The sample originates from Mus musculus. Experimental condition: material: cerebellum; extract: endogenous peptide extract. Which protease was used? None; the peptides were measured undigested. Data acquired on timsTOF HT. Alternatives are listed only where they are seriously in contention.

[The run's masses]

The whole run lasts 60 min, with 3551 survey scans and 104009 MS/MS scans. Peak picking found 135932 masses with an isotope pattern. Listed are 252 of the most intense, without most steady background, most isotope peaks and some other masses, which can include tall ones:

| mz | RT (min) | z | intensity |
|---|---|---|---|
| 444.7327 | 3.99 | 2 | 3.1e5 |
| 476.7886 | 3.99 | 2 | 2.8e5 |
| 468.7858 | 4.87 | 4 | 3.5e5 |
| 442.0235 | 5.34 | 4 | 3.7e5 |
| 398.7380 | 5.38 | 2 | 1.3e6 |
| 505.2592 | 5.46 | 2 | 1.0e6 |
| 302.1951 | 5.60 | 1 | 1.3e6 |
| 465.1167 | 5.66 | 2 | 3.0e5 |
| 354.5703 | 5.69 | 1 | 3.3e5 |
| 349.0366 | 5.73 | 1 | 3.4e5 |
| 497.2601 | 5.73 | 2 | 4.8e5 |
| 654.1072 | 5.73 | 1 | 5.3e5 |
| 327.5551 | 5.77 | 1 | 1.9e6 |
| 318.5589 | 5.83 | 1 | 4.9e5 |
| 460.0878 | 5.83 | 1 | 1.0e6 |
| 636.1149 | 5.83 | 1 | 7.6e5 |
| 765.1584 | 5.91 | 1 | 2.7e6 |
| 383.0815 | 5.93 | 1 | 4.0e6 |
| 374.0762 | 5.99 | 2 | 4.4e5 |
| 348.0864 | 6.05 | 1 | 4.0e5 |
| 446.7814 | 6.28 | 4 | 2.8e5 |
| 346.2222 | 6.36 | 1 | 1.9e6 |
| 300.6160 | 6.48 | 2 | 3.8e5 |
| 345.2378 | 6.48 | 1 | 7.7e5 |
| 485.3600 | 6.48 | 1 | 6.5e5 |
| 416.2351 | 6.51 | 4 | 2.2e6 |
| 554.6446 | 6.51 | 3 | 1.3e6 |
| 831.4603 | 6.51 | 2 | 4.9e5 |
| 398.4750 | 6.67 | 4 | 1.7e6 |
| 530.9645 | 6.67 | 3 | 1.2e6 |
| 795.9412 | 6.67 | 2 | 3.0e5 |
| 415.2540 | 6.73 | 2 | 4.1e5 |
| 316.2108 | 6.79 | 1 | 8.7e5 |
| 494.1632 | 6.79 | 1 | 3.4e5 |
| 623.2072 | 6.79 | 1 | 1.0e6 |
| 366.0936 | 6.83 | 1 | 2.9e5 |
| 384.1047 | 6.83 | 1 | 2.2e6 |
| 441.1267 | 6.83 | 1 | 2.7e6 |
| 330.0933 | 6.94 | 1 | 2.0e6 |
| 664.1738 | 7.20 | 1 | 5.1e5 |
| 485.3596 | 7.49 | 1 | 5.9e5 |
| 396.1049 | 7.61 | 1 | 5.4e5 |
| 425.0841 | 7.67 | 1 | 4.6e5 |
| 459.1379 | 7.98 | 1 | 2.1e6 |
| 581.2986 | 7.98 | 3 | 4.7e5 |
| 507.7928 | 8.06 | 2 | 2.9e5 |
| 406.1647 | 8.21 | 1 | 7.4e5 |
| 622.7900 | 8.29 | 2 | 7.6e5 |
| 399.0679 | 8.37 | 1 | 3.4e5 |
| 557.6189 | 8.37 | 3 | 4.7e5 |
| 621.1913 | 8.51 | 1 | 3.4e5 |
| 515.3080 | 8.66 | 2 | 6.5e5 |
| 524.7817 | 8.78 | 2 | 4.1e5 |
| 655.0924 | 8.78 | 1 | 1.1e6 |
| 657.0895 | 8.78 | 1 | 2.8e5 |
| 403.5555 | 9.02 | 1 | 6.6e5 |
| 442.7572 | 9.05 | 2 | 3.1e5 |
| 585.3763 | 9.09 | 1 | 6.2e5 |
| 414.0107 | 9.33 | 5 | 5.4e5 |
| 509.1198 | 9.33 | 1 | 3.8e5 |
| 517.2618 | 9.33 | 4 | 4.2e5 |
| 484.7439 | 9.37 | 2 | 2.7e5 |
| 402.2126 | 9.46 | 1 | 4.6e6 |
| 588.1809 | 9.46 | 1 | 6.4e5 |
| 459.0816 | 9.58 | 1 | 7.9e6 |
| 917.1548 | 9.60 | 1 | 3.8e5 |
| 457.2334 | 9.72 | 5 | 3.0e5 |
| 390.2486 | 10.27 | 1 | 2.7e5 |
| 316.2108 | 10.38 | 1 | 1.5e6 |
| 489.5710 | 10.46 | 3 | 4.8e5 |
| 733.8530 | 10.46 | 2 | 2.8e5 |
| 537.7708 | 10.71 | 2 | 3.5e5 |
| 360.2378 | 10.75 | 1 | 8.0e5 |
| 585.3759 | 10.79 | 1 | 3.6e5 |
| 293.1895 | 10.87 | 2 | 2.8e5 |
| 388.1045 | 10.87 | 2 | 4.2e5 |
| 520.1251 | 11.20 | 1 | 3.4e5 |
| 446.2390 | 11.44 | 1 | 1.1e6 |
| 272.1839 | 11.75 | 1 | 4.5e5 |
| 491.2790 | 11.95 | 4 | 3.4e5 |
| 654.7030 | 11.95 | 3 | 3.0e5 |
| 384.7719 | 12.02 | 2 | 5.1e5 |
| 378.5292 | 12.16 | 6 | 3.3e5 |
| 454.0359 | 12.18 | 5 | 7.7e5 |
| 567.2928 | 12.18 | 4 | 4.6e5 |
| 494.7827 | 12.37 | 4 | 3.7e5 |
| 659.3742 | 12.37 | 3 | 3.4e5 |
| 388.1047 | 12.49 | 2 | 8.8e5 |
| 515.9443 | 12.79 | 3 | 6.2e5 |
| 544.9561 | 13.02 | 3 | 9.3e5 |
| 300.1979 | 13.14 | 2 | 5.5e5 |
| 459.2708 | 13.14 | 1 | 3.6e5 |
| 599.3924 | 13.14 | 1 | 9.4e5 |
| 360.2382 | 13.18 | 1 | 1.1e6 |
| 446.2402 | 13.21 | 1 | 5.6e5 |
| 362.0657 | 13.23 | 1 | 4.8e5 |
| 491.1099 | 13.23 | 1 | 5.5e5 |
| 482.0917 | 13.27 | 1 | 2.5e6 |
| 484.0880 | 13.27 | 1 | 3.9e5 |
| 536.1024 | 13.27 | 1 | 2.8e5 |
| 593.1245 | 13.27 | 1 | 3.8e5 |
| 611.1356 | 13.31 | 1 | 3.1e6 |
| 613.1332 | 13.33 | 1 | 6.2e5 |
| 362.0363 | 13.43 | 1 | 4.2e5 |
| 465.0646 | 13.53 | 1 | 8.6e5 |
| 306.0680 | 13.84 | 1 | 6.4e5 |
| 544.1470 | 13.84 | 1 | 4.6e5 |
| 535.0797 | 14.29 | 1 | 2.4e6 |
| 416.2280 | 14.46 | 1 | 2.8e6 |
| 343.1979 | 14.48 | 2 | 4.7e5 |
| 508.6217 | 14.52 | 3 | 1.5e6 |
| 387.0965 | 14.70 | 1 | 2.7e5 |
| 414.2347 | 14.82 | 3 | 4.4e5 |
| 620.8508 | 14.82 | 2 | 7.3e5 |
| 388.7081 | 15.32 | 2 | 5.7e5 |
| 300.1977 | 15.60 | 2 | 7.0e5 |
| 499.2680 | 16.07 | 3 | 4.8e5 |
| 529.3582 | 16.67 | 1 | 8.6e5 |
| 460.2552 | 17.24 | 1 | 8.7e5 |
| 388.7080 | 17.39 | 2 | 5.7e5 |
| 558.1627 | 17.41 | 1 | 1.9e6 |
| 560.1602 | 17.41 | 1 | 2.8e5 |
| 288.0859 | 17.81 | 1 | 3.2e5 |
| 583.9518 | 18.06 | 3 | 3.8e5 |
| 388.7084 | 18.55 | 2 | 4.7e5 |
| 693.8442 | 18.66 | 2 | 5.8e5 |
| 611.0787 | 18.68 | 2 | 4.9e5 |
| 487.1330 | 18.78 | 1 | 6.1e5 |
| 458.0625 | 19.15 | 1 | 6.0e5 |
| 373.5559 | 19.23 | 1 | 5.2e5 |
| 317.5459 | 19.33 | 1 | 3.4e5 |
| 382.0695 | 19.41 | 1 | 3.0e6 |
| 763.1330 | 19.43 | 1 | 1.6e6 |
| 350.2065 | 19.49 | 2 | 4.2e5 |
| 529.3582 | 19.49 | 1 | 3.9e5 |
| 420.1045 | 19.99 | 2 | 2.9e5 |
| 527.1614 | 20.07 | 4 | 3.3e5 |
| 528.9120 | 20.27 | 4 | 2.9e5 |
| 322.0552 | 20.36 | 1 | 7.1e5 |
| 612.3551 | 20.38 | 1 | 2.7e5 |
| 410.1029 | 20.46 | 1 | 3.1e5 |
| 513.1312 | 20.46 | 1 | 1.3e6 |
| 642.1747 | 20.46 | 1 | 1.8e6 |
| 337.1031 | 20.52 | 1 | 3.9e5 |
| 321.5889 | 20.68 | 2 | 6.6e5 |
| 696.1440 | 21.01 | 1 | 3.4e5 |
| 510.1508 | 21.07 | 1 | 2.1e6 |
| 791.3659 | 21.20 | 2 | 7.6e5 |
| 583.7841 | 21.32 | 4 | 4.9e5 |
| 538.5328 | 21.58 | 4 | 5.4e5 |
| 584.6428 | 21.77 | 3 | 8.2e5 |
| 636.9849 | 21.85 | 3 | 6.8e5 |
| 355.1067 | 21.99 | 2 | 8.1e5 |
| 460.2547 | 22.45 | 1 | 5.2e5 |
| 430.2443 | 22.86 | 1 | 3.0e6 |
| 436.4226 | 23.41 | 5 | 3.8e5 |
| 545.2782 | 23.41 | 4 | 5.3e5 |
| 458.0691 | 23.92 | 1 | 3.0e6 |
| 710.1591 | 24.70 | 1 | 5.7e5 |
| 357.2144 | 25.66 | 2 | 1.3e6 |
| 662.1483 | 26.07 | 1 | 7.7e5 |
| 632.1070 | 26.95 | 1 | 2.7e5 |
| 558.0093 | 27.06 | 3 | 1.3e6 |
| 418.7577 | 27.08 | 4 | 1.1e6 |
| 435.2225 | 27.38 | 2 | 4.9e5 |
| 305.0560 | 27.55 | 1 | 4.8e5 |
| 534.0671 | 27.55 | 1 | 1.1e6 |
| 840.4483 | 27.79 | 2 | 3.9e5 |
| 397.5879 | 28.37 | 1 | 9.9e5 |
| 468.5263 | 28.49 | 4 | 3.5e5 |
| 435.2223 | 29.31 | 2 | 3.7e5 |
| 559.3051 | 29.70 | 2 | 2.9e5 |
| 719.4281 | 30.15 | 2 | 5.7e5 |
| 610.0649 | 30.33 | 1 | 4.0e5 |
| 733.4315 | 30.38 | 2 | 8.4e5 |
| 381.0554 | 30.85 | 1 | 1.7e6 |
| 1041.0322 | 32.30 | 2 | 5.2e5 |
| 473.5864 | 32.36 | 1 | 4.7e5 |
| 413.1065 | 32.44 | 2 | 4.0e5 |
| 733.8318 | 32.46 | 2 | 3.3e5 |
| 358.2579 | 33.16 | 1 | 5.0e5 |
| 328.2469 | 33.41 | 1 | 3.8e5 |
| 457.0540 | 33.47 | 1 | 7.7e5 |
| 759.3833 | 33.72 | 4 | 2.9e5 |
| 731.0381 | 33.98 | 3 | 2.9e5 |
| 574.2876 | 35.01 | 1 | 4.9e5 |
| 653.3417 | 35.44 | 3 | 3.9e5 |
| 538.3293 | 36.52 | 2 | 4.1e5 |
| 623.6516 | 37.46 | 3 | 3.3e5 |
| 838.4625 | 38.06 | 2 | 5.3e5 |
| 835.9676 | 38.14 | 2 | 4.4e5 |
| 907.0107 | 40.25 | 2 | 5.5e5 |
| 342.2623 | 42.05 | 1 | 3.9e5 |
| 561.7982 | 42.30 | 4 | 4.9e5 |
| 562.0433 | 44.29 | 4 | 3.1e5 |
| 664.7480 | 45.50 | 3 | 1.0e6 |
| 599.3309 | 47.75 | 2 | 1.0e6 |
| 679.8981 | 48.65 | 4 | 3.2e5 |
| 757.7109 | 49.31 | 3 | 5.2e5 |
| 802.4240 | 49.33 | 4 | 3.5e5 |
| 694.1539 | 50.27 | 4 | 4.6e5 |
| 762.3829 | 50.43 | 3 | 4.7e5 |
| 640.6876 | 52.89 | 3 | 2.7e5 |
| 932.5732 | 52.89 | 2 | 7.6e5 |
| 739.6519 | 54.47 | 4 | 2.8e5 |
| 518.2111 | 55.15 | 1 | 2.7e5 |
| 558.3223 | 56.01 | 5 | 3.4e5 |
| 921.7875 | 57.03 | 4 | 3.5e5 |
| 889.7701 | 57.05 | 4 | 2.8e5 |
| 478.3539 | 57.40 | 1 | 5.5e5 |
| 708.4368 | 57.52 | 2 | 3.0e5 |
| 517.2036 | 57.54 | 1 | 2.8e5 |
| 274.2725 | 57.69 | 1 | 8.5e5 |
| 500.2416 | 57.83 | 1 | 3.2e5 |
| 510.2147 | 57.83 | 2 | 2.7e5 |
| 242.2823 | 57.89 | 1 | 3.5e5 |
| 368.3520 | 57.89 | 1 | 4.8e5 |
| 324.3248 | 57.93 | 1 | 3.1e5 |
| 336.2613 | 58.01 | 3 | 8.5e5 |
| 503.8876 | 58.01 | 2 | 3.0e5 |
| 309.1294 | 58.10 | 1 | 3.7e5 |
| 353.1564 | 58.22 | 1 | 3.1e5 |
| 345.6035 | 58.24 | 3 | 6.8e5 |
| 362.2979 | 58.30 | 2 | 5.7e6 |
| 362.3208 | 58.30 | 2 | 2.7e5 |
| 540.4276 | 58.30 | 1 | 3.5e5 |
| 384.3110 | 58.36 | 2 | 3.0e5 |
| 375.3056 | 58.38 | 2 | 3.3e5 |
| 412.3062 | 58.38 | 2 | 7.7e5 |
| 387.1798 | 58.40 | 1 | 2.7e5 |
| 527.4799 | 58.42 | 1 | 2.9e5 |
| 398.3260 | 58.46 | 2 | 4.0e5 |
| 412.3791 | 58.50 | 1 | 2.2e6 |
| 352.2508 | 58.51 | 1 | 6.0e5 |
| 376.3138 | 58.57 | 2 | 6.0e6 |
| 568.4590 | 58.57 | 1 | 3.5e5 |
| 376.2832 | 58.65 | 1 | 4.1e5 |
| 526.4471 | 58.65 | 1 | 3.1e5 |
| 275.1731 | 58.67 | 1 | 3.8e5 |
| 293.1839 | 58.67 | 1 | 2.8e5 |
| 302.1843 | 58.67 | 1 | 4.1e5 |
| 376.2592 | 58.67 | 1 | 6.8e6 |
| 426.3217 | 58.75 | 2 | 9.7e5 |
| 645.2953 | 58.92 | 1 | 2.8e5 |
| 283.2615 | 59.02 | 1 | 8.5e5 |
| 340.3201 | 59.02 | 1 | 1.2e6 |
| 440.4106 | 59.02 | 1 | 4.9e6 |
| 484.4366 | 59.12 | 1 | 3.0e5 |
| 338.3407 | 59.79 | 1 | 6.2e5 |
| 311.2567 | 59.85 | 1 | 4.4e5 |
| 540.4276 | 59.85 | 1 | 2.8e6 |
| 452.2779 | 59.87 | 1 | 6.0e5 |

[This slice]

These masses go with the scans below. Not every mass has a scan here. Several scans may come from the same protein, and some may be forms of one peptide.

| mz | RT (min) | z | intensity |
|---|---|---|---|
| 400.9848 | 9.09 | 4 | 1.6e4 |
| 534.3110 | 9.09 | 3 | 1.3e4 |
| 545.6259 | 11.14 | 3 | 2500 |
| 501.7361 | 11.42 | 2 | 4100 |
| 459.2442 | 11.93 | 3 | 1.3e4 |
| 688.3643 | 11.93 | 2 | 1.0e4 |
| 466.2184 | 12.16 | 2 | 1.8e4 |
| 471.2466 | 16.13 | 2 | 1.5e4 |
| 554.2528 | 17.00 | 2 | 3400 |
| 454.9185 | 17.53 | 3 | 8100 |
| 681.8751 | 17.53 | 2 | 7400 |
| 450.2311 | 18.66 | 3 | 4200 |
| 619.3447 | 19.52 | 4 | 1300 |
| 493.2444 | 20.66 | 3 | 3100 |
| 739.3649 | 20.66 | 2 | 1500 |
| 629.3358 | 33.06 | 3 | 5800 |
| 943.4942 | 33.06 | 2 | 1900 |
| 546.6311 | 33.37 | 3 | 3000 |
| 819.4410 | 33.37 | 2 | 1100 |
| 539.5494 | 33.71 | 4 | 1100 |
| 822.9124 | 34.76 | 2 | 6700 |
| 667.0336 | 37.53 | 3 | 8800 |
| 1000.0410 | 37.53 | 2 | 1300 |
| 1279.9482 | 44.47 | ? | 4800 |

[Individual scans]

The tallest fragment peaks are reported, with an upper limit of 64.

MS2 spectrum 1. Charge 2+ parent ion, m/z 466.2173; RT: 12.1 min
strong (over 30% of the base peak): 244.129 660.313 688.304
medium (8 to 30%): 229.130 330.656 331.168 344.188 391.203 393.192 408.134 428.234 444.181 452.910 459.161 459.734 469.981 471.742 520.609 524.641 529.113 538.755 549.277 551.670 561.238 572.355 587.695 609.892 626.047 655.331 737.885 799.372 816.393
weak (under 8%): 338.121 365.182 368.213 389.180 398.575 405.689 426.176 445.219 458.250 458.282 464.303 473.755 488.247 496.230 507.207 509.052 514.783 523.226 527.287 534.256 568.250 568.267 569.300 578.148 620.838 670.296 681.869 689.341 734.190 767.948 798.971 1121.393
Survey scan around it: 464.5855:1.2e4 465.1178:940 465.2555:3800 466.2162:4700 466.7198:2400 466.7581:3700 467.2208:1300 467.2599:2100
Rank 1: DDGRPFPQ
How sure: 95%
Other candidates: none found
From: Fructose-bisphosphate aldolase A (Aldoa, P05064)
Peak labels: b6+ = 688.304, y2+ = 244.129, y3+ = 391.203, b4+ = 444.181, y7+ = 816.393, y7-NH3+ = 799.372, b6-H2O+ = 670.296, b4-H2O+ = 426.176, b5-H2O+ = 523.226, y4+ = 488.247, internal GRPF = 458.250

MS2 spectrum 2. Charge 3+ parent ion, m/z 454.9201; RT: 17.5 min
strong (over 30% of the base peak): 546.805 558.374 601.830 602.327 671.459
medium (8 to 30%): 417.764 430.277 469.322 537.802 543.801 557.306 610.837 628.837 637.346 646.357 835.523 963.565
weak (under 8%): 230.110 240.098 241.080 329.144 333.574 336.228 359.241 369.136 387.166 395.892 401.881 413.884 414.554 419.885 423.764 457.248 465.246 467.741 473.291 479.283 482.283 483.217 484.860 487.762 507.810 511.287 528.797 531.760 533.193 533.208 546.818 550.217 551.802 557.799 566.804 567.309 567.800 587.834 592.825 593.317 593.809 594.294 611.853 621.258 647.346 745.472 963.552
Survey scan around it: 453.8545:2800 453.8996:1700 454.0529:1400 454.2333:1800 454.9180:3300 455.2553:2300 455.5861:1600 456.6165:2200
Rank 1: AAQEEYIKRALA
How sure: 99%
Other candidates: none found
From: Fructose-bisphosphate aldolase A (Aldoa, P05064)
Peak labels: y10-NH3++ = 602.327, y9++ = 546.805, y10-H2O++ = 601.830, y5+ = 558.374, y6+ = 671.459, y10++ = 610.837, y11++ = 646.357, b11-NH3++ = 628.837, y9-H2O++ = 537.802, y7++ = 417.764, b11++ = 637.346, internal IKRA = 469.322, y8+ = 963.565, y4+ = 430.277, y8++ = 482.283, internal AQE = 329.144, internal QEEY = 550.217, y6++ = 336.228

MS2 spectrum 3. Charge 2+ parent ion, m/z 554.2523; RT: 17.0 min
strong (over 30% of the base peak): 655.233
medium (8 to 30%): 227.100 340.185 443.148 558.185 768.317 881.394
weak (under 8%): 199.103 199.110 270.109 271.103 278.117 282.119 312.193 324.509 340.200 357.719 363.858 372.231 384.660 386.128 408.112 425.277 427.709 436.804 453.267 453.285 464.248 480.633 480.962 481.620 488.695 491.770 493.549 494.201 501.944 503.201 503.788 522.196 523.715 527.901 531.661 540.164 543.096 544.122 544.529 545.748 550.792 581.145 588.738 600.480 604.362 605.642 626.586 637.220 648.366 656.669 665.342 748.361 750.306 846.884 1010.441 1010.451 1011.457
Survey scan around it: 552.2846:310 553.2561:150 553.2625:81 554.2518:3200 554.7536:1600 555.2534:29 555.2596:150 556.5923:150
Rank 1: PEILPDGDHD
How sure: 99%
Other candidates: none found
From: Fructose-bisphosphate aldolase A (Aldoa, P05064) (or a close relative)
Peak labels: y6+ = 655.233, y7+ = 768.317, b3+ = 340.185, y8+ = 881.394, b2+ = 227.100, y4+ = 443.148, y5+ = 558.185, y2+ = 271.103, y6-H2O+ = 637.220, b4+ = 453.267, y9+ = 1010.441, y7++ = 384.660, y5-H2O+ = 540.164, precursor-NH3++ = 545.748, internal PDG = 270.109, a3+ = 312.193, y7-H2O+ = 750.306, y3+ = 386.128, b6+ = 665.342, a2+ = 199.110

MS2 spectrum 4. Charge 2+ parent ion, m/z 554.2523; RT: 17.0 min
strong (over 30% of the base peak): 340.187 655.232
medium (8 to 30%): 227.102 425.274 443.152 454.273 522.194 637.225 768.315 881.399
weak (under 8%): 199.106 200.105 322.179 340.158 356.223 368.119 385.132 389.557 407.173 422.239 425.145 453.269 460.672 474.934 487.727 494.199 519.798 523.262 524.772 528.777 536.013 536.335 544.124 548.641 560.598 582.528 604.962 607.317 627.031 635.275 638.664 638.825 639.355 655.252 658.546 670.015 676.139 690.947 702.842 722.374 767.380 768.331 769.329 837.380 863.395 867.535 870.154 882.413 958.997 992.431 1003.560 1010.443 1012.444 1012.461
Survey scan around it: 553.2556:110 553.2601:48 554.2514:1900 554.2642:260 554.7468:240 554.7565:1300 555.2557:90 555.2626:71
Same precursor as scan 3 and at about the same time. Recurring here: that scan's b2+, b3+, b4+, y4+, y6+, y7+, y8+ and y9+.
Rank 1: PEILPDGDHD
How sure: 99%
Other candidates: none found
From: Fructose-bisphosphate aldolase A (Aldoa, P05064) (or a close relative)
Peak labels: y6+ = 655.232, b3+ = 340.187, y7+ = 768.315, b2+ = 227.102, y8+ = 881.399, y4+ = 443.152, y6-H2O+ = 637.225, a4+ = 425.274, internal PDGDH = 522.194, b4+ = 453.269, a2+ = 199.106, y9-H2O+ = 992.431, y9+ = 1010.443, y4-H2O+ = 425.145, b9++ = 487.727, b3-H2O+ = 322.179, y3-H2O+ = 368.119, b7+ = 722.374, y8-H2O+ = 863.395

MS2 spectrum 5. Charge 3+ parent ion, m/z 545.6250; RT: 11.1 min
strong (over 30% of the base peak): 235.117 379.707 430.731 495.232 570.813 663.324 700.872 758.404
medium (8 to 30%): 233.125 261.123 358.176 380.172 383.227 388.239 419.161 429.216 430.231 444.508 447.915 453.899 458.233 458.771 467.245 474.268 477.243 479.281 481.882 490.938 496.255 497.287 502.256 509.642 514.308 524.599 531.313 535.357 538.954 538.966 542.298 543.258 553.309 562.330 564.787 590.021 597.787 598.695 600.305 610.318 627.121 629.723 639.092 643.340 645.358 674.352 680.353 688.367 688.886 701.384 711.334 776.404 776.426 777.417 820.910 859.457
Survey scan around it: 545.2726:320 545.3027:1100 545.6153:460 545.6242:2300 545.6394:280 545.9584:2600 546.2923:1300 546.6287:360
Rank 1: PHPYPALTPEQKKE
How sure: 90%
Other candidates: none found
From: Fructose-bisphosphate aldolase A (Aldoa, P05064)
Peak labels: b6+ = 663.324, y6+ = 758.404, y6++ = 379.707, y12++ = 700.872, b4+ = 495.232, y10++ = 570.813, b2+ = 235.117, y5-H2O+ = 643.340, b7+ = 776.404, internal PYP = 358.176, internal PYPAL = 542.298, internal PALT = 383.227, y7++ = 430.231, y7+ = 859.457, b12++ = 680.353, internal PY = 261.123

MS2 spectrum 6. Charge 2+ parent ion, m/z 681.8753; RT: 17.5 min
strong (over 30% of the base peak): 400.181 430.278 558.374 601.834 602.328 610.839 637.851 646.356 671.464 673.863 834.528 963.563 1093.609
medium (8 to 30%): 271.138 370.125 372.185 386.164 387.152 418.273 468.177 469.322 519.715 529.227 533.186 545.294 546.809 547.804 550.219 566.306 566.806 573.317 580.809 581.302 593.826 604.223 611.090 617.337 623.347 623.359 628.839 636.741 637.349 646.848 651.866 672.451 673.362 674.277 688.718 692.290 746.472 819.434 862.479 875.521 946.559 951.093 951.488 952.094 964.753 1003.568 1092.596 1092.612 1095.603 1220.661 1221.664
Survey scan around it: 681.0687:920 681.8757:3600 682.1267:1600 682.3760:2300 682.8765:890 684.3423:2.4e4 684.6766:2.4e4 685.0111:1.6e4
The same neutral mass as scan 2, in a different charge state and at about the same time. Recurring here: scan 2's b11++, y4+, y5+, y6+, y8+, y9++, y10++ and y11++.
Rank 1: AAQEEYIKRALA
How sure: 99%
Other candidates: none found
From: Fructose-bisphosphate aldolase A (Aldoa, P05064)
Peak labels: y10++ = 610.839, y11++ = 646.356, y7+ = 834.528, y10-NH3++ = 602.328, y5+ = 558.374, y4+ = 430.278, y8+ = 963.563, y6+ = 671.464, y11-NH3++ = 637.851, y10-H2O++ = 601.834, b4+ = 400.181, b11++ = 637.349, b9++ = 545.294, b6+ = 692.290, y9++ = 546.809, y10+ M+1 = 1221.664, internal QEE = 387.152, b3+ = 271.138, b10++ = 580.809, internal QEEY = 550.219, b5+ = 529.227, y10+ = 1220.661, b6-H2O+ = 674.277, b11-NH3++ = 628.839, precursor-NH3++ = 673.362, y9+ = 1092.612

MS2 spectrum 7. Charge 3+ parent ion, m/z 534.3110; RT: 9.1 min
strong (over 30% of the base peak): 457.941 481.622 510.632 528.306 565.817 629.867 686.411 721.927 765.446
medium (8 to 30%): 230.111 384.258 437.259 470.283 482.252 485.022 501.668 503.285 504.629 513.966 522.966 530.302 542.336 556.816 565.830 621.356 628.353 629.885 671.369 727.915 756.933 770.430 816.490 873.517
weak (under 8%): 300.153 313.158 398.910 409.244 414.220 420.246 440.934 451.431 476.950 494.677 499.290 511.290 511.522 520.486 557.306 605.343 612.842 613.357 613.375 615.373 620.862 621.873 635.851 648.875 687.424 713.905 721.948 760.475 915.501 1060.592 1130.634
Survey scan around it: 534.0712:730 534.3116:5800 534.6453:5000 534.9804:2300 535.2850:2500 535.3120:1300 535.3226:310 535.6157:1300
Rank 1: ASALKAWGGKKENLK
How sure: 99%
Other candidates: none found
From: Fructose-bisphosphate aldolase A (Aldoa, P05064)
Peak labels: y14+++ = 510.632, y11++ = 629.867, y13++ = 721.927, y12++ = 686.411, y13+++ = 481.622, y14++ = 765.446, precursor-H2O+++ = 528.306, y10++ = 565.817, y12+++ = 457.941, y8+ = 873.517, y9++ = 530.302, b6+ = 542.336, y8++ = 437.259, internal ALKA = 384.258, y11-NH3++ = 621.356, y14-NH3++ = 756.933, b14++ = 727.915, y4+ = 503.285, y10-H2O++ = 556.816, b3+ = 230.111, y7+ = 816.490, b13++ = 671.369, y10-NH3++ = 557.306, b12-H2O++ = 605.343, y5-H2O+ = 613.375, y11-H2O++ = 620.862, y10+ = 1130.634

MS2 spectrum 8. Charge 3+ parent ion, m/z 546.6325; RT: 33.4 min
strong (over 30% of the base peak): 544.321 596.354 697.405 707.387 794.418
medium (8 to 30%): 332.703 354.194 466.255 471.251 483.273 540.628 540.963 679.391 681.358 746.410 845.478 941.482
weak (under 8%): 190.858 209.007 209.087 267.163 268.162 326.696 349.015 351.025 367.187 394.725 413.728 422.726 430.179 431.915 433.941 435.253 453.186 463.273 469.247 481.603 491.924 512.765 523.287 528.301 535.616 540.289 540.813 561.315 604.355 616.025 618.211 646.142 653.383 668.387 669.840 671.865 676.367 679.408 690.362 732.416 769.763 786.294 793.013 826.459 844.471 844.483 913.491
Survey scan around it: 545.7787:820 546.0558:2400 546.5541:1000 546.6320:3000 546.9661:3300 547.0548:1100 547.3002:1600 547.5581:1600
Rank 1: KPWALTFSYGRALQ
How sure: 99%
Other candidates: none found
From: Fructose-bisphosphate aldolase A (Aldoa, P05064)
Peak labels: y5+ = 544.321, y6+ = 707.387, b6+ = 697.405, y7+ = 794.418, b5+ = 596.354, b6-H2O+ = 679.391, b13++ = 746.410, precursor-NH3+++ = 540.963, b4+ = 483.273, precursor-H2O+++ = 540.628, y8+ = 941.482, b12-NH3++ = 681.358, y6++ = 354.194, y8++ = 471.251, b8++ = 466.255, b7+ = 844.471, y9-H2O++ = 512.765, b8-H2O+ = 913.491, b7-H2O+ = 826.459, y6-NH3+ = 690.362, b7-H2O++ = 413.728

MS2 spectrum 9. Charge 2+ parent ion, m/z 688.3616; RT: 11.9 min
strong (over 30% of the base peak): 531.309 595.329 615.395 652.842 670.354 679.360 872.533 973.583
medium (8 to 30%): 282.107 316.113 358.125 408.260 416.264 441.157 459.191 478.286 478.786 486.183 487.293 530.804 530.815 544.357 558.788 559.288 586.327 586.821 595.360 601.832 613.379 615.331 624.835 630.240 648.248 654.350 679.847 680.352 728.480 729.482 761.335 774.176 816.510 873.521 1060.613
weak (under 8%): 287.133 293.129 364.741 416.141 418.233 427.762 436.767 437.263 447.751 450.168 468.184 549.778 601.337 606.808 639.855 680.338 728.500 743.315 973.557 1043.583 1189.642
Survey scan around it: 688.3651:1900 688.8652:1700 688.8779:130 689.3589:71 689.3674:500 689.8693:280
Rank 1: ADESTGSIAKRLQ
How sure: 99%
Other candidates: none found
From: Fructose-bisphosphate aldolase A (Aldoa, P05064)
Peak labels: y5+ = 615.395, y11++ = 595.329, y8+ = 872.533, y9+ = 973.583, y12++ = 652.842, precursor-H2O++ = 679.360, y3+ = 416.264, y4+ = 544.357, y11-H2O++ = 586.327, b3+ = 316.113, y7++ = 408.260, y6+ = 728.480, b12++ = 615.331, y11-NH3++ = 586.821, b11++ M+1 = 559.288, y10+ = 1060.613, y10++ = 530.804, y9-NH3++ = 478.786, y9++ = 487.293, b7+ = 648.248, b8+ = 761.335, y9-H2O++ = 478.286, b11++ = 558.788, b5-H2O+ = 486.183, precursor-NH3++ M+1 = 680.352, precursor-NH3++ = 679.847, b7-H2O+ = 630.240, b11-H2O++ = 549.778, y11+ = 1189.642, y10-NH3+ = 1043.583, y8-H2O++ = 427.762, y8++ = 436.767, b8-H2O+ = 743.315, b12-NH3++ = 606.808, y6++ = 364.741

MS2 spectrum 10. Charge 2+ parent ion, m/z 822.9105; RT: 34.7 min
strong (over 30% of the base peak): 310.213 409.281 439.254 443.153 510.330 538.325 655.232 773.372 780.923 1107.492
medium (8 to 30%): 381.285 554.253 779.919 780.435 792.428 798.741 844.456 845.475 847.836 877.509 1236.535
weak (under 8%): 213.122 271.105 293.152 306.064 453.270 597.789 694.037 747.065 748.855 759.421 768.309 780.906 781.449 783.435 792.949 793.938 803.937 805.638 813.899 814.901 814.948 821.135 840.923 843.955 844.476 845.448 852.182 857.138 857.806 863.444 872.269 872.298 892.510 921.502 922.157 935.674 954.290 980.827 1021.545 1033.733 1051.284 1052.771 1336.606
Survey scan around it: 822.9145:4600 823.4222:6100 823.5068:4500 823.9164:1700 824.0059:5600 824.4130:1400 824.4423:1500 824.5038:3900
Relative to scan 3, the neutral mass is about 537.32 Da heavier. Shared peaks include scan 3's y2+, y4+, y6+ and y7+. Moved by the same mass: scan 3's b3+ to 877.509 (b8+ here).
Rank 1: VPIVEPEILPDGDHD
How sure: 99%
Other candidates: none found
From: Fructose-bisphosphate aldolase A (Aldoa, P05064) (or a close relative)
Peak labels: b5+ = 538.325, y6+ = 655.232, y10+ = 1107.492, b3+ = 310.213, y14++ = 773.372, internal PIVE = 439.254, b4+ = 409.281, a5+ = 510.330, y4+ = 443.153, y11+ = 1236.535, a4+ = 381.285, y10++ = 554.253, b8+ = 877.509, internal PEIL = 453.270, y7+ = 768.309, y2+ = 271.105, precursor-H2O++ = 813.899

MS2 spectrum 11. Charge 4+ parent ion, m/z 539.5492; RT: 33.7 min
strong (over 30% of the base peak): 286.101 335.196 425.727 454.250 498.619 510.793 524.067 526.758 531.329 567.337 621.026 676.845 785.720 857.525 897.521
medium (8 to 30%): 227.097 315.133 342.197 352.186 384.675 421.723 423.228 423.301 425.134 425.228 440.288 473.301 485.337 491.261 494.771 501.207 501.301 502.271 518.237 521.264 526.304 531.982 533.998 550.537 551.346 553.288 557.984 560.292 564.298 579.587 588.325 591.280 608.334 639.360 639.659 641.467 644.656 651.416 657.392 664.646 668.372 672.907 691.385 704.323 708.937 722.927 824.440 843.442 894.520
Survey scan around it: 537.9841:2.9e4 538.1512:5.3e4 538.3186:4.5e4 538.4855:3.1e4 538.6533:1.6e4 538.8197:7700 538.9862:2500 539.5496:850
Rank 1: IVPIVEPEILPDGDHDLKR
How sure: 90%
Other candidates: none found
From: Fructose-bisphosphate aldolase A (Aldoa, P05064) (or a close relative)
Peak labels: y9++ = 526.758, y4+ = 531.329, b4+ = 423.301, y9-NH3++ = 518.237, y5+ = 668.372, y13+++ = 502.271, b6+ = 651.416

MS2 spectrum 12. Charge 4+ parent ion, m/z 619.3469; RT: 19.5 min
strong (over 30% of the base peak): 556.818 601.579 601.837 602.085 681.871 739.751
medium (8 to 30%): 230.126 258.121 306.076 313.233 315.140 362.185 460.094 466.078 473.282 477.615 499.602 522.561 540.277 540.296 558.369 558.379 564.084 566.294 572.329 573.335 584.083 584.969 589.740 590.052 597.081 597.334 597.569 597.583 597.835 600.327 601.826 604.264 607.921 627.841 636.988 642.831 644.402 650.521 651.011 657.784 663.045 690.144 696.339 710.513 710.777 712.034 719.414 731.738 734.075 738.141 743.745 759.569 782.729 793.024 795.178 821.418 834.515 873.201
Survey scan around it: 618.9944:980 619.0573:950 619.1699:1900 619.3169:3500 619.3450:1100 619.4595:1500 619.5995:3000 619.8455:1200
Rank 1: AWGGKKENLKAAQEEYIKRALA
How sure: 90%
Other candidates: none found
From: Fructose-bisphosphate aldolase A (Aldoa, P05064)
Peak labels: y20+++ = 739.751, y12++ = 681.871, b10++ = 556.818, y21++++ = 601.579, a2+ = 230.126, y7+ = 834.515, b3+ = 315.140, y10-H2O++ = 601.826, y5+ = 558.369, b12++ = 627.841, b2+ = 258.121, y8-H2O++ = 473.282, y15+++ = 573.335

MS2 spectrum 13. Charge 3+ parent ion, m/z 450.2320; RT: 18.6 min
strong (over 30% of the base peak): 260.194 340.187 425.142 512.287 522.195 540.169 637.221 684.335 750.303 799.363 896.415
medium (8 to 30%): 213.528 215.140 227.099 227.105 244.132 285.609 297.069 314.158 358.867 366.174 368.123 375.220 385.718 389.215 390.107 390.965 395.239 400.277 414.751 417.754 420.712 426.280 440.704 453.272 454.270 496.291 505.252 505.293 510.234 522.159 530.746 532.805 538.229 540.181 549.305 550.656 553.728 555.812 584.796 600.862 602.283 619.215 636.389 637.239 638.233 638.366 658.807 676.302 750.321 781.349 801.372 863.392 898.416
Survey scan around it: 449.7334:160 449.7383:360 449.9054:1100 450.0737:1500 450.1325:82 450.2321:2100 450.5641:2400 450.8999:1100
Relative to scan 3, the neutral mass is about 241.18 Da heavier. Shared peaks include scan 3's b2+, b3+ and b4+. Shifted by that mass, divided by the ion's charge: scan 3's y2+ to 512.287 (y4+ here), y4+ to 684.335 (y6+ here), y5+ to 799.363 (y7+ here), y6+ to 896.415 (y8+ here), y7++ to 505.252 (y9++ here).
Rank 1: PEILPDGDHDLK
How sure: 99%
Other candidates: none found
From: Fructose-bisphosphate aldolase A (Aldoa, P05064) (or a close relative)
Peak labels: b3+ = 340.187, internal PDGDHD = 637.221, y8+ = 896.415, internal DGDH = 425.142, y7+ = 799.363, y6+ = 684.335, y4+ = 512.287, y2+ = 260.194, internal PDGDH = 522.195, b2+ = 227.105, y9++ = 505.252, y3+ = 375.220, b4+ = 453.272, y5++ = 314.158, internal DHD = 368.123, y7-H2O+ = 781.349

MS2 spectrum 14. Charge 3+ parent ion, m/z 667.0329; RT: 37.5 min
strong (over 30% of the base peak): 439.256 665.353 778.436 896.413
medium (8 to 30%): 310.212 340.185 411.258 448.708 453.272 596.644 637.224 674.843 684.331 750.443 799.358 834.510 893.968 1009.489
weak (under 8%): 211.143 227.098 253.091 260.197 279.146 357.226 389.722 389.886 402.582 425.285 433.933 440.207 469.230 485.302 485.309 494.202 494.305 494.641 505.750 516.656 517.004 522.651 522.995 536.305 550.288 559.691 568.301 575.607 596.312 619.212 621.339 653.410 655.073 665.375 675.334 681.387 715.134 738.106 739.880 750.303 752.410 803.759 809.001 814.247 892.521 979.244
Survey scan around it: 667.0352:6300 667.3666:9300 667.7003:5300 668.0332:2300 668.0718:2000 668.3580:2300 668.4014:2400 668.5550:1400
Against scan 13, this peptide measures about 650.40 Da heavier. Shared peaks include that scan's y2+, y6+, y7+ and y8+.
Rank 1: IVPIVEPEILPDGDHDLK
How sure: 90%
Other candidates: none found
From: Fructose-bisphosphate aldolase A (Aldoa, P05064) (or a close relative)
Peak labels: y8+ = 896.413, internal PIVE = 439.256, internal PIVEPE = 665.353, y8++ = 448.708, y16++ = 893.968, internal PDGDHD = 637.224, internal PEI = 340.185, y12++ = 674.843, y6+ = 684.331, y9+ = 1009.489, b3+ = 310.212, internal PEIL = 453.272, y7+ = 799.358, y16+++ = 596.312, internal EPEI = 469.230, internal PIVEP = 536.305, y2+ = 260.197

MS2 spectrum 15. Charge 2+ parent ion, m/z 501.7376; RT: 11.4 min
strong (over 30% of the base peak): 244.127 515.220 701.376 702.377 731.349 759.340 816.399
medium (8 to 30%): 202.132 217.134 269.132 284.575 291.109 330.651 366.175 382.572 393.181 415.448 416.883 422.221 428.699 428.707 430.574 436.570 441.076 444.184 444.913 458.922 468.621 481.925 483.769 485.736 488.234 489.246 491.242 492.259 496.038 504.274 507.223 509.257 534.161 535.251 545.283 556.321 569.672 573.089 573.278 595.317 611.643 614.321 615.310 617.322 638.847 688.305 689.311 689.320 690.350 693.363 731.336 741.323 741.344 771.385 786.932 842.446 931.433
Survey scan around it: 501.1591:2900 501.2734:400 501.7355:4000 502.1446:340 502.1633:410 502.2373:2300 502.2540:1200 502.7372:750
Compared with scan 1, the neutral mass is about 71.04 Da heavier. Recurring here: that scan's y2+ and y7+. Shifted by that mass: scan 1's b4+ to 515.220 (b5+ here), b6+ to 759.340 (b7+ here).
Rank 1: ADDGRPFPQ
How sure: 98%
Other candidates: none found
From: Fructose-bisphosphate aldolase A (Aldoa, P05064)
Peak labels: y7+ = 816.399, a7+ = 731.349, b7+ = 759.340, y2+ = 244.127, b5+ = 515.220, y6+ = 701.376, y8+ = 931.433, internal DDGR = 444.184, b8++ = 428.699, b7-H2O+ = 741.323

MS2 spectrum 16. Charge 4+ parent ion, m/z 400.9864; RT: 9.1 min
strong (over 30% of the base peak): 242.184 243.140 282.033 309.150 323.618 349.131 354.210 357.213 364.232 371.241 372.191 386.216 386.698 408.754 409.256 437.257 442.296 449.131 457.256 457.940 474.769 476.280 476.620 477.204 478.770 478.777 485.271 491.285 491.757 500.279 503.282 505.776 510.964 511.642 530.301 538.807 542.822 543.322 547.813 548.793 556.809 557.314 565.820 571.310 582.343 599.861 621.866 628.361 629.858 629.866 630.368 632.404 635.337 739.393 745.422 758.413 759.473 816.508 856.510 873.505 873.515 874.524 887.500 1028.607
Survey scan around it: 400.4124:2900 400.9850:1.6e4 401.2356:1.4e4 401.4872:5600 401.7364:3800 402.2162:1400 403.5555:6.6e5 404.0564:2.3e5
The same neutral mass as scan 7, at another charge and at about the same time. Recurring here: that scan's y4+, y8+, y8++, y9++, y10++, y11++ and y12+++.
Rank 1: ASALKAWGGKKENLK
How sure: 99%
Other candidates: none found
From: Fructose-bisphosphate aldolase A (Aldoa, P05064)
Peak labels: y11++ M+1 = 630.368, y4+ = 503.282, y4-H2O++ = 243.140, y9++ = 530.301, y10++ = 565.820, y11++ = 629.866, y8+ = 873.515, y12+++ = 457.940, internal KAW = 386.216, y8++ = 437.257, y4-H2O+ = 485.271, y6+ = 759.473, y3-NH3+ = 357.213, internal KKEN = 500.279, internal GGKK = 371.241, y10-H2O++ = 556.809, y7++ = 408.754

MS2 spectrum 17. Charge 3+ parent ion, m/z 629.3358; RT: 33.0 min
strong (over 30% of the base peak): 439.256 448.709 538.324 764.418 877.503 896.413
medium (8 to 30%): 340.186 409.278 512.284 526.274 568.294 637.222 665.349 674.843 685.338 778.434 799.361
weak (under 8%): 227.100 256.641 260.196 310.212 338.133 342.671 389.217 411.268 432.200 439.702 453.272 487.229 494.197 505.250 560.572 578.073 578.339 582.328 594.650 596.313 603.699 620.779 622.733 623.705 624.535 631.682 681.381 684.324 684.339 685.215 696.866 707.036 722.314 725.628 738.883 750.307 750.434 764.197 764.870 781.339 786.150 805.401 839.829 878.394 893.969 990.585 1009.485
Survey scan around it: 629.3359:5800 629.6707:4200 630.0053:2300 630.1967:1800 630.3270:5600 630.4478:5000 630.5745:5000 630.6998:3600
Compared with scan 14, this peptide measures about 113.09 Da lighter. Shared peaks include scan 14's y6+, y7+, y8+, y8++, y9+, y12++, y16++ and y16+++.
Rank 1: VPIVEPEILPDGDHDLK
How sure: 99%
Other candidates: none found
From: Fructose-bisphosphate aldolase A (Aldoa, P05064) (or a close relative)
Peak labels: y8+ = 896.413, y8++ = 448.709, b5+ = 538.324, b7+ = 764.418, internal PIVE = 439.256, b8+ = 877.503, internal PDGDHD = 637.222, y7+ = 799.361, internal PEI = 340.186, y4+ = 512.284, y12++ = 674.843, b4+ = 409.278, internal PIVEPE = 665.349, b3+ = 310.212, y8-H2O++ = 439.702, y8-H2O+ = 878.394, y2+ = 260.196, y16++ = 893.969, internal PEIL = 453.272, internal EP = 227.100, b9+ = 990.585, y16+++ = 596.313, y4++ = 256.641, y9+ = 1009.485, y7-H2O+ = 781.339, y6++ = 342.671, y6+ = 684.324, y9++ = 505.250

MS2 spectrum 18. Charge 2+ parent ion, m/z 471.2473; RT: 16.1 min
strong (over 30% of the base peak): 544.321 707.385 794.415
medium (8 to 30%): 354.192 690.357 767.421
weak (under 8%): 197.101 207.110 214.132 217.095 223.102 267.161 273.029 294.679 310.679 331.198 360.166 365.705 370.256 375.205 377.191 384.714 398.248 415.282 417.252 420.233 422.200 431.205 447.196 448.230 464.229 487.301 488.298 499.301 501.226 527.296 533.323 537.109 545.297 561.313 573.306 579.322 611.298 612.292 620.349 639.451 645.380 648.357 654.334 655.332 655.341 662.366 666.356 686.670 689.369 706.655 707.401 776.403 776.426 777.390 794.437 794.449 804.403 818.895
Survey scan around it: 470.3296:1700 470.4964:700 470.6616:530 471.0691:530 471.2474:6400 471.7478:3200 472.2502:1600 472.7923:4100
Compared with scan 8, the neutral mass is about 696.40 Da lighter. The peaks in common include that scan's y5+, y6+, y6++ and y7+.
Rank 1: FSYGRALQ
How sure: 99%
Other candidates: none found
From: Fructose-bisphosphate aldolase A (Aldoa, P05064) (or a close relative)
Peak labels: y6+ = 707.385, y7+ = 794.415, y5+ = 544.321, y6++ = 354.192, y6-NH3+ = 690.357, y7-H2O+ = 776.403, y5-NH3+ = 527.296, a2+ = 207.110, internal SYGR = 464.229, y4+ = 487.301, internal GRAL = 398.248, internal YGRA = 448.230, internal YGR = 377.191, b5+ = 611.298, y3+ = 331.198, internal GR = 214.132, b2-H2O+ = 217.095

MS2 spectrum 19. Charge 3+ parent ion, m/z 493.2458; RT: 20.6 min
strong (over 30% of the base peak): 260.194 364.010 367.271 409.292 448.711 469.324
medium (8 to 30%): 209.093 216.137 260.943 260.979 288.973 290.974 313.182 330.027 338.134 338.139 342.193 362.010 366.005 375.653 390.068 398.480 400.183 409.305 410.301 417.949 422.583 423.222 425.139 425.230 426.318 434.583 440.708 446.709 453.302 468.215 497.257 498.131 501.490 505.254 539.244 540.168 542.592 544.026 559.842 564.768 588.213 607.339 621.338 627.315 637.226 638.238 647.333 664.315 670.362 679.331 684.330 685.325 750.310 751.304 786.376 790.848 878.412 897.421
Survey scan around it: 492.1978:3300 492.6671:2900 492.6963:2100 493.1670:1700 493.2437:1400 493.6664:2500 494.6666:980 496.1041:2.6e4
Compared with scan 13, the neutral mass is about 129.04 Da heavier. Shared peaks include that scan's y2+, y6+ and y9++.
Rank 1: EPEILPDGDHDLK
How sure: 99%
Other candidates: none found
From: Fructose-bisphosphate aldolase A (Aldoa, P05064) (or a close relative)
Peak labels: y8++ = 448.711, y2+ = 260.194, y9++ = 505.254, y5+ = 627.315, y8-H2O+ = 878.412, y6+ = 684.330, y7++ = 400.183, b2-H2O+ = 209.093, b3-H2O+ = 338.134

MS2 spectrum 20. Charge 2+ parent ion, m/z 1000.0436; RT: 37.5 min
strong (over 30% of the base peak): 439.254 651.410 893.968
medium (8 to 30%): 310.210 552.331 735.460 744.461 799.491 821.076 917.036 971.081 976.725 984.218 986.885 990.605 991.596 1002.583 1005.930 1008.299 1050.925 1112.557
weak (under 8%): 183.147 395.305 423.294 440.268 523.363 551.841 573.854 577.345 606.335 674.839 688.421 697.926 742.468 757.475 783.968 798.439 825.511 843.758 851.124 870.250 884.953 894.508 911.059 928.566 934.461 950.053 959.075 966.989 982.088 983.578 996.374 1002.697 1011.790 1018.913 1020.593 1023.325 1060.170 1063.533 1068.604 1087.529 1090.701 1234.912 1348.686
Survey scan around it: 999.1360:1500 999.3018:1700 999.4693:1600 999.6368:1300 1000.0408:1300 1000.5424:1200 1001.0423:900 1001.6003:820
The same neutral mass as scan 14, in a different charge state and at about the same time. Recurring here: that scan's b3+, y12++ and y16++.
Rank 1: IVPIVEPEILPDGDHDLK
How sure: 60%
Other candidates: none found
From: Fructose-bisphosphate aldolase A (Aldoa, P05064) (or a close relative), if the peptide is right
Peak labels: y16++ = 893.968, b6+ = 651.410, internal PIVE = 439.254, b3+ = 310.210, b9+ = 990.605, y16-H2O++ = 884.953, y12++ = 674.839, y12+ = 1348.686, b4+ = 423.294, a4+ = 395.305

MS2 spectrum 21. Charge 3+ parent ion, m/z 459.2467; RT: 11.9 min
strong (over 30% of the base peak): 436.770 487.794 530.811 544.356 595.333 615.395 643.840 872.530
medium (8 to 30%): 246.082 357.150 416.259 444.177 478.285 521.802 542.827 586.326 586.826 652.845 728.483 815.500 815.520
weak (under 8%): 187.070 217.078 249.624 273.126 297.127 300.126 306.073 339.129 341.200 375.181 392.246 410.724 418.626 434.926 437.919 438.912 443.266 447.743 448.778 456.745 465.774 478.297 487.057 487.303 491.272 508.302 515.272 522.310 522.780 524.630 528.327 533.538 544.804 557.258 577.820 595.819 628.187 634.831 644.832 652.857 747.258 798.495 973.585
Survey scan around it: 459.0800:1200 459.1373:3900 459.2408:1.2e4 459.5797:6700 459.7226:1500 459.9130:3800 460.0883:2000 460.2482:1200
Same neutral mass as scan 9, in a different charge state and at about the same time. Shared peaks include that scan's y5+, y6+, y8+, y8++, y9+, y10++, y11++ and y12++.
Rank 1: ADESTGSIAKRLQ
How sure: 99%
Other candidates: none found
From: Fructose-bisphosphate aldolase A (Aldoa, P05064)
Peak labels: y11++ = 595.333, y5+ = 615.395, y10++ = 530.811, y8++ = 436.770, y8+ = 872.530, y12-H2O++ = 643.840, y4+ = 544.356, y12++ = 652.845, y6+ = 728.483, y11-H2O++ = 586.326, y11-NH3++ = 586.826, y10-H2O++ = 521.802, y3+ = 416.259, y9-H2O++ = 478.285, y7+ = 815.520, y7-NH3+ = 798.495, b2+ = 187.070, y9+ = 973.585

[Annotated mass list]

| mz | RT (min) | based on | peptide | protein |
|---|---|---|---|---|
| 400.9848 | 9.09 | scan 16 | ASALKAWGGKKENLK | Aldoa |
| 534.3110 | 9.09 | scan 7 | ASALKAWGGKKENLK | Aldoa |
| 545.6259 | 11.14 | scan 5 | PHPYPALTPEQKKE | Aldoa |
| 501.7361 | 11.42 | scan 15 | ADDGRPFPQ | Aldoa |
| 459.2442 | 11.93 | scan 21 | ADESTGSIAKRLQ | Aldoa |
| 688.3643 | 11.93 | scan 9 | ADESTGSIAKRLQ | Aldoa |
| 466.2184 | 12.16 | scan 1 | DDGRPFPQ | Aldoa |
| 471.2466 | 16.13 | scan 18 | FSYGRALQ | Aldoa (or a close relative) |
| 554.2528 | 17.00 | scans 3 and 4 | PEILPDGDHD | Aldoa (or a close relative) |
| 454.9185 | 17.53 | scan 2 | AAQEEYIKRALA | Aldoa |
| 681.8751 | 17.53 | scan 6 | AAQEEYIKRALA | Aldoa |
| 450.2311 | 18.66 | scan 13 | PEILPDGDHDLK | Aldoa (or a close relative) |
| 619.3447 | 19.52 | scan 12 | AWGGKKENLKAAQEEYIKRALA | Aldoa |
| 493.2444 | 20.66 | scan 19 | EPEILPDGDHDLK | Aldoa (or a close relative) |
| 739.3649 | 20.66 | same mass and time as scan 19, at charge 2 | EPEILPDGDHDLK | Aldoa (or a close relative) |
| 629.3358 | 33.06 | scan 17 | VPIVEPEILPDGDHDLK | Aldoa (or a close relative) |
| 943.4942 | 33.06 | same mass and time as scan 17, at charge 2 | VPIVEPEILPDGDHDLK | Aldoa (or a close relative) |
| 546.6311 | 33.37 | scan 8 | KPWALTFSYGRALQ | Aldoa |
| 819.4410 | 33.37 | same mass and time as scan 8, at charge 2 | KPWALTFSYGRALQ | Aldoa |
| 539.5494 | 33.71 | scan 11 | IVPIVEPEILPDGDHDLKR | Aldoa (or a close relative) |
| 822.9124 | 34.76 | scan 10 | VPIVEPEILPDGDHD | Aldoa (or a close relative) |
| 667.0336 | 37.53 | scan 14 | IVPIVEPEILPDGDHDLK | Aldoa (or a close relative) |
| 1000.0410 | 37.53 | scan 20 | IVPIVEPEILPDGDHDLK (uncertain) | Aldoa (or a close relative), if the peptide is right |
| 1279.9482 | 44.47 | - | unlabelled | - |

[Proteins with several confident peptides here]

- Scans 1, 2, 3, 4, 5, 6, 7, 8, 9, 10, 11, 12, 13, 14, 15, 16, 17, 18, 19 and 21: 16 peptides of Fructose-bisphosphate aldolase A (Aldoa, P05064). These scans cover residues 2-15, 33-45, 88-96, 183-201 and 294-334 of its 364 residues. 8 of the peptides could also come from a close relative. Scan 20 may belong here too.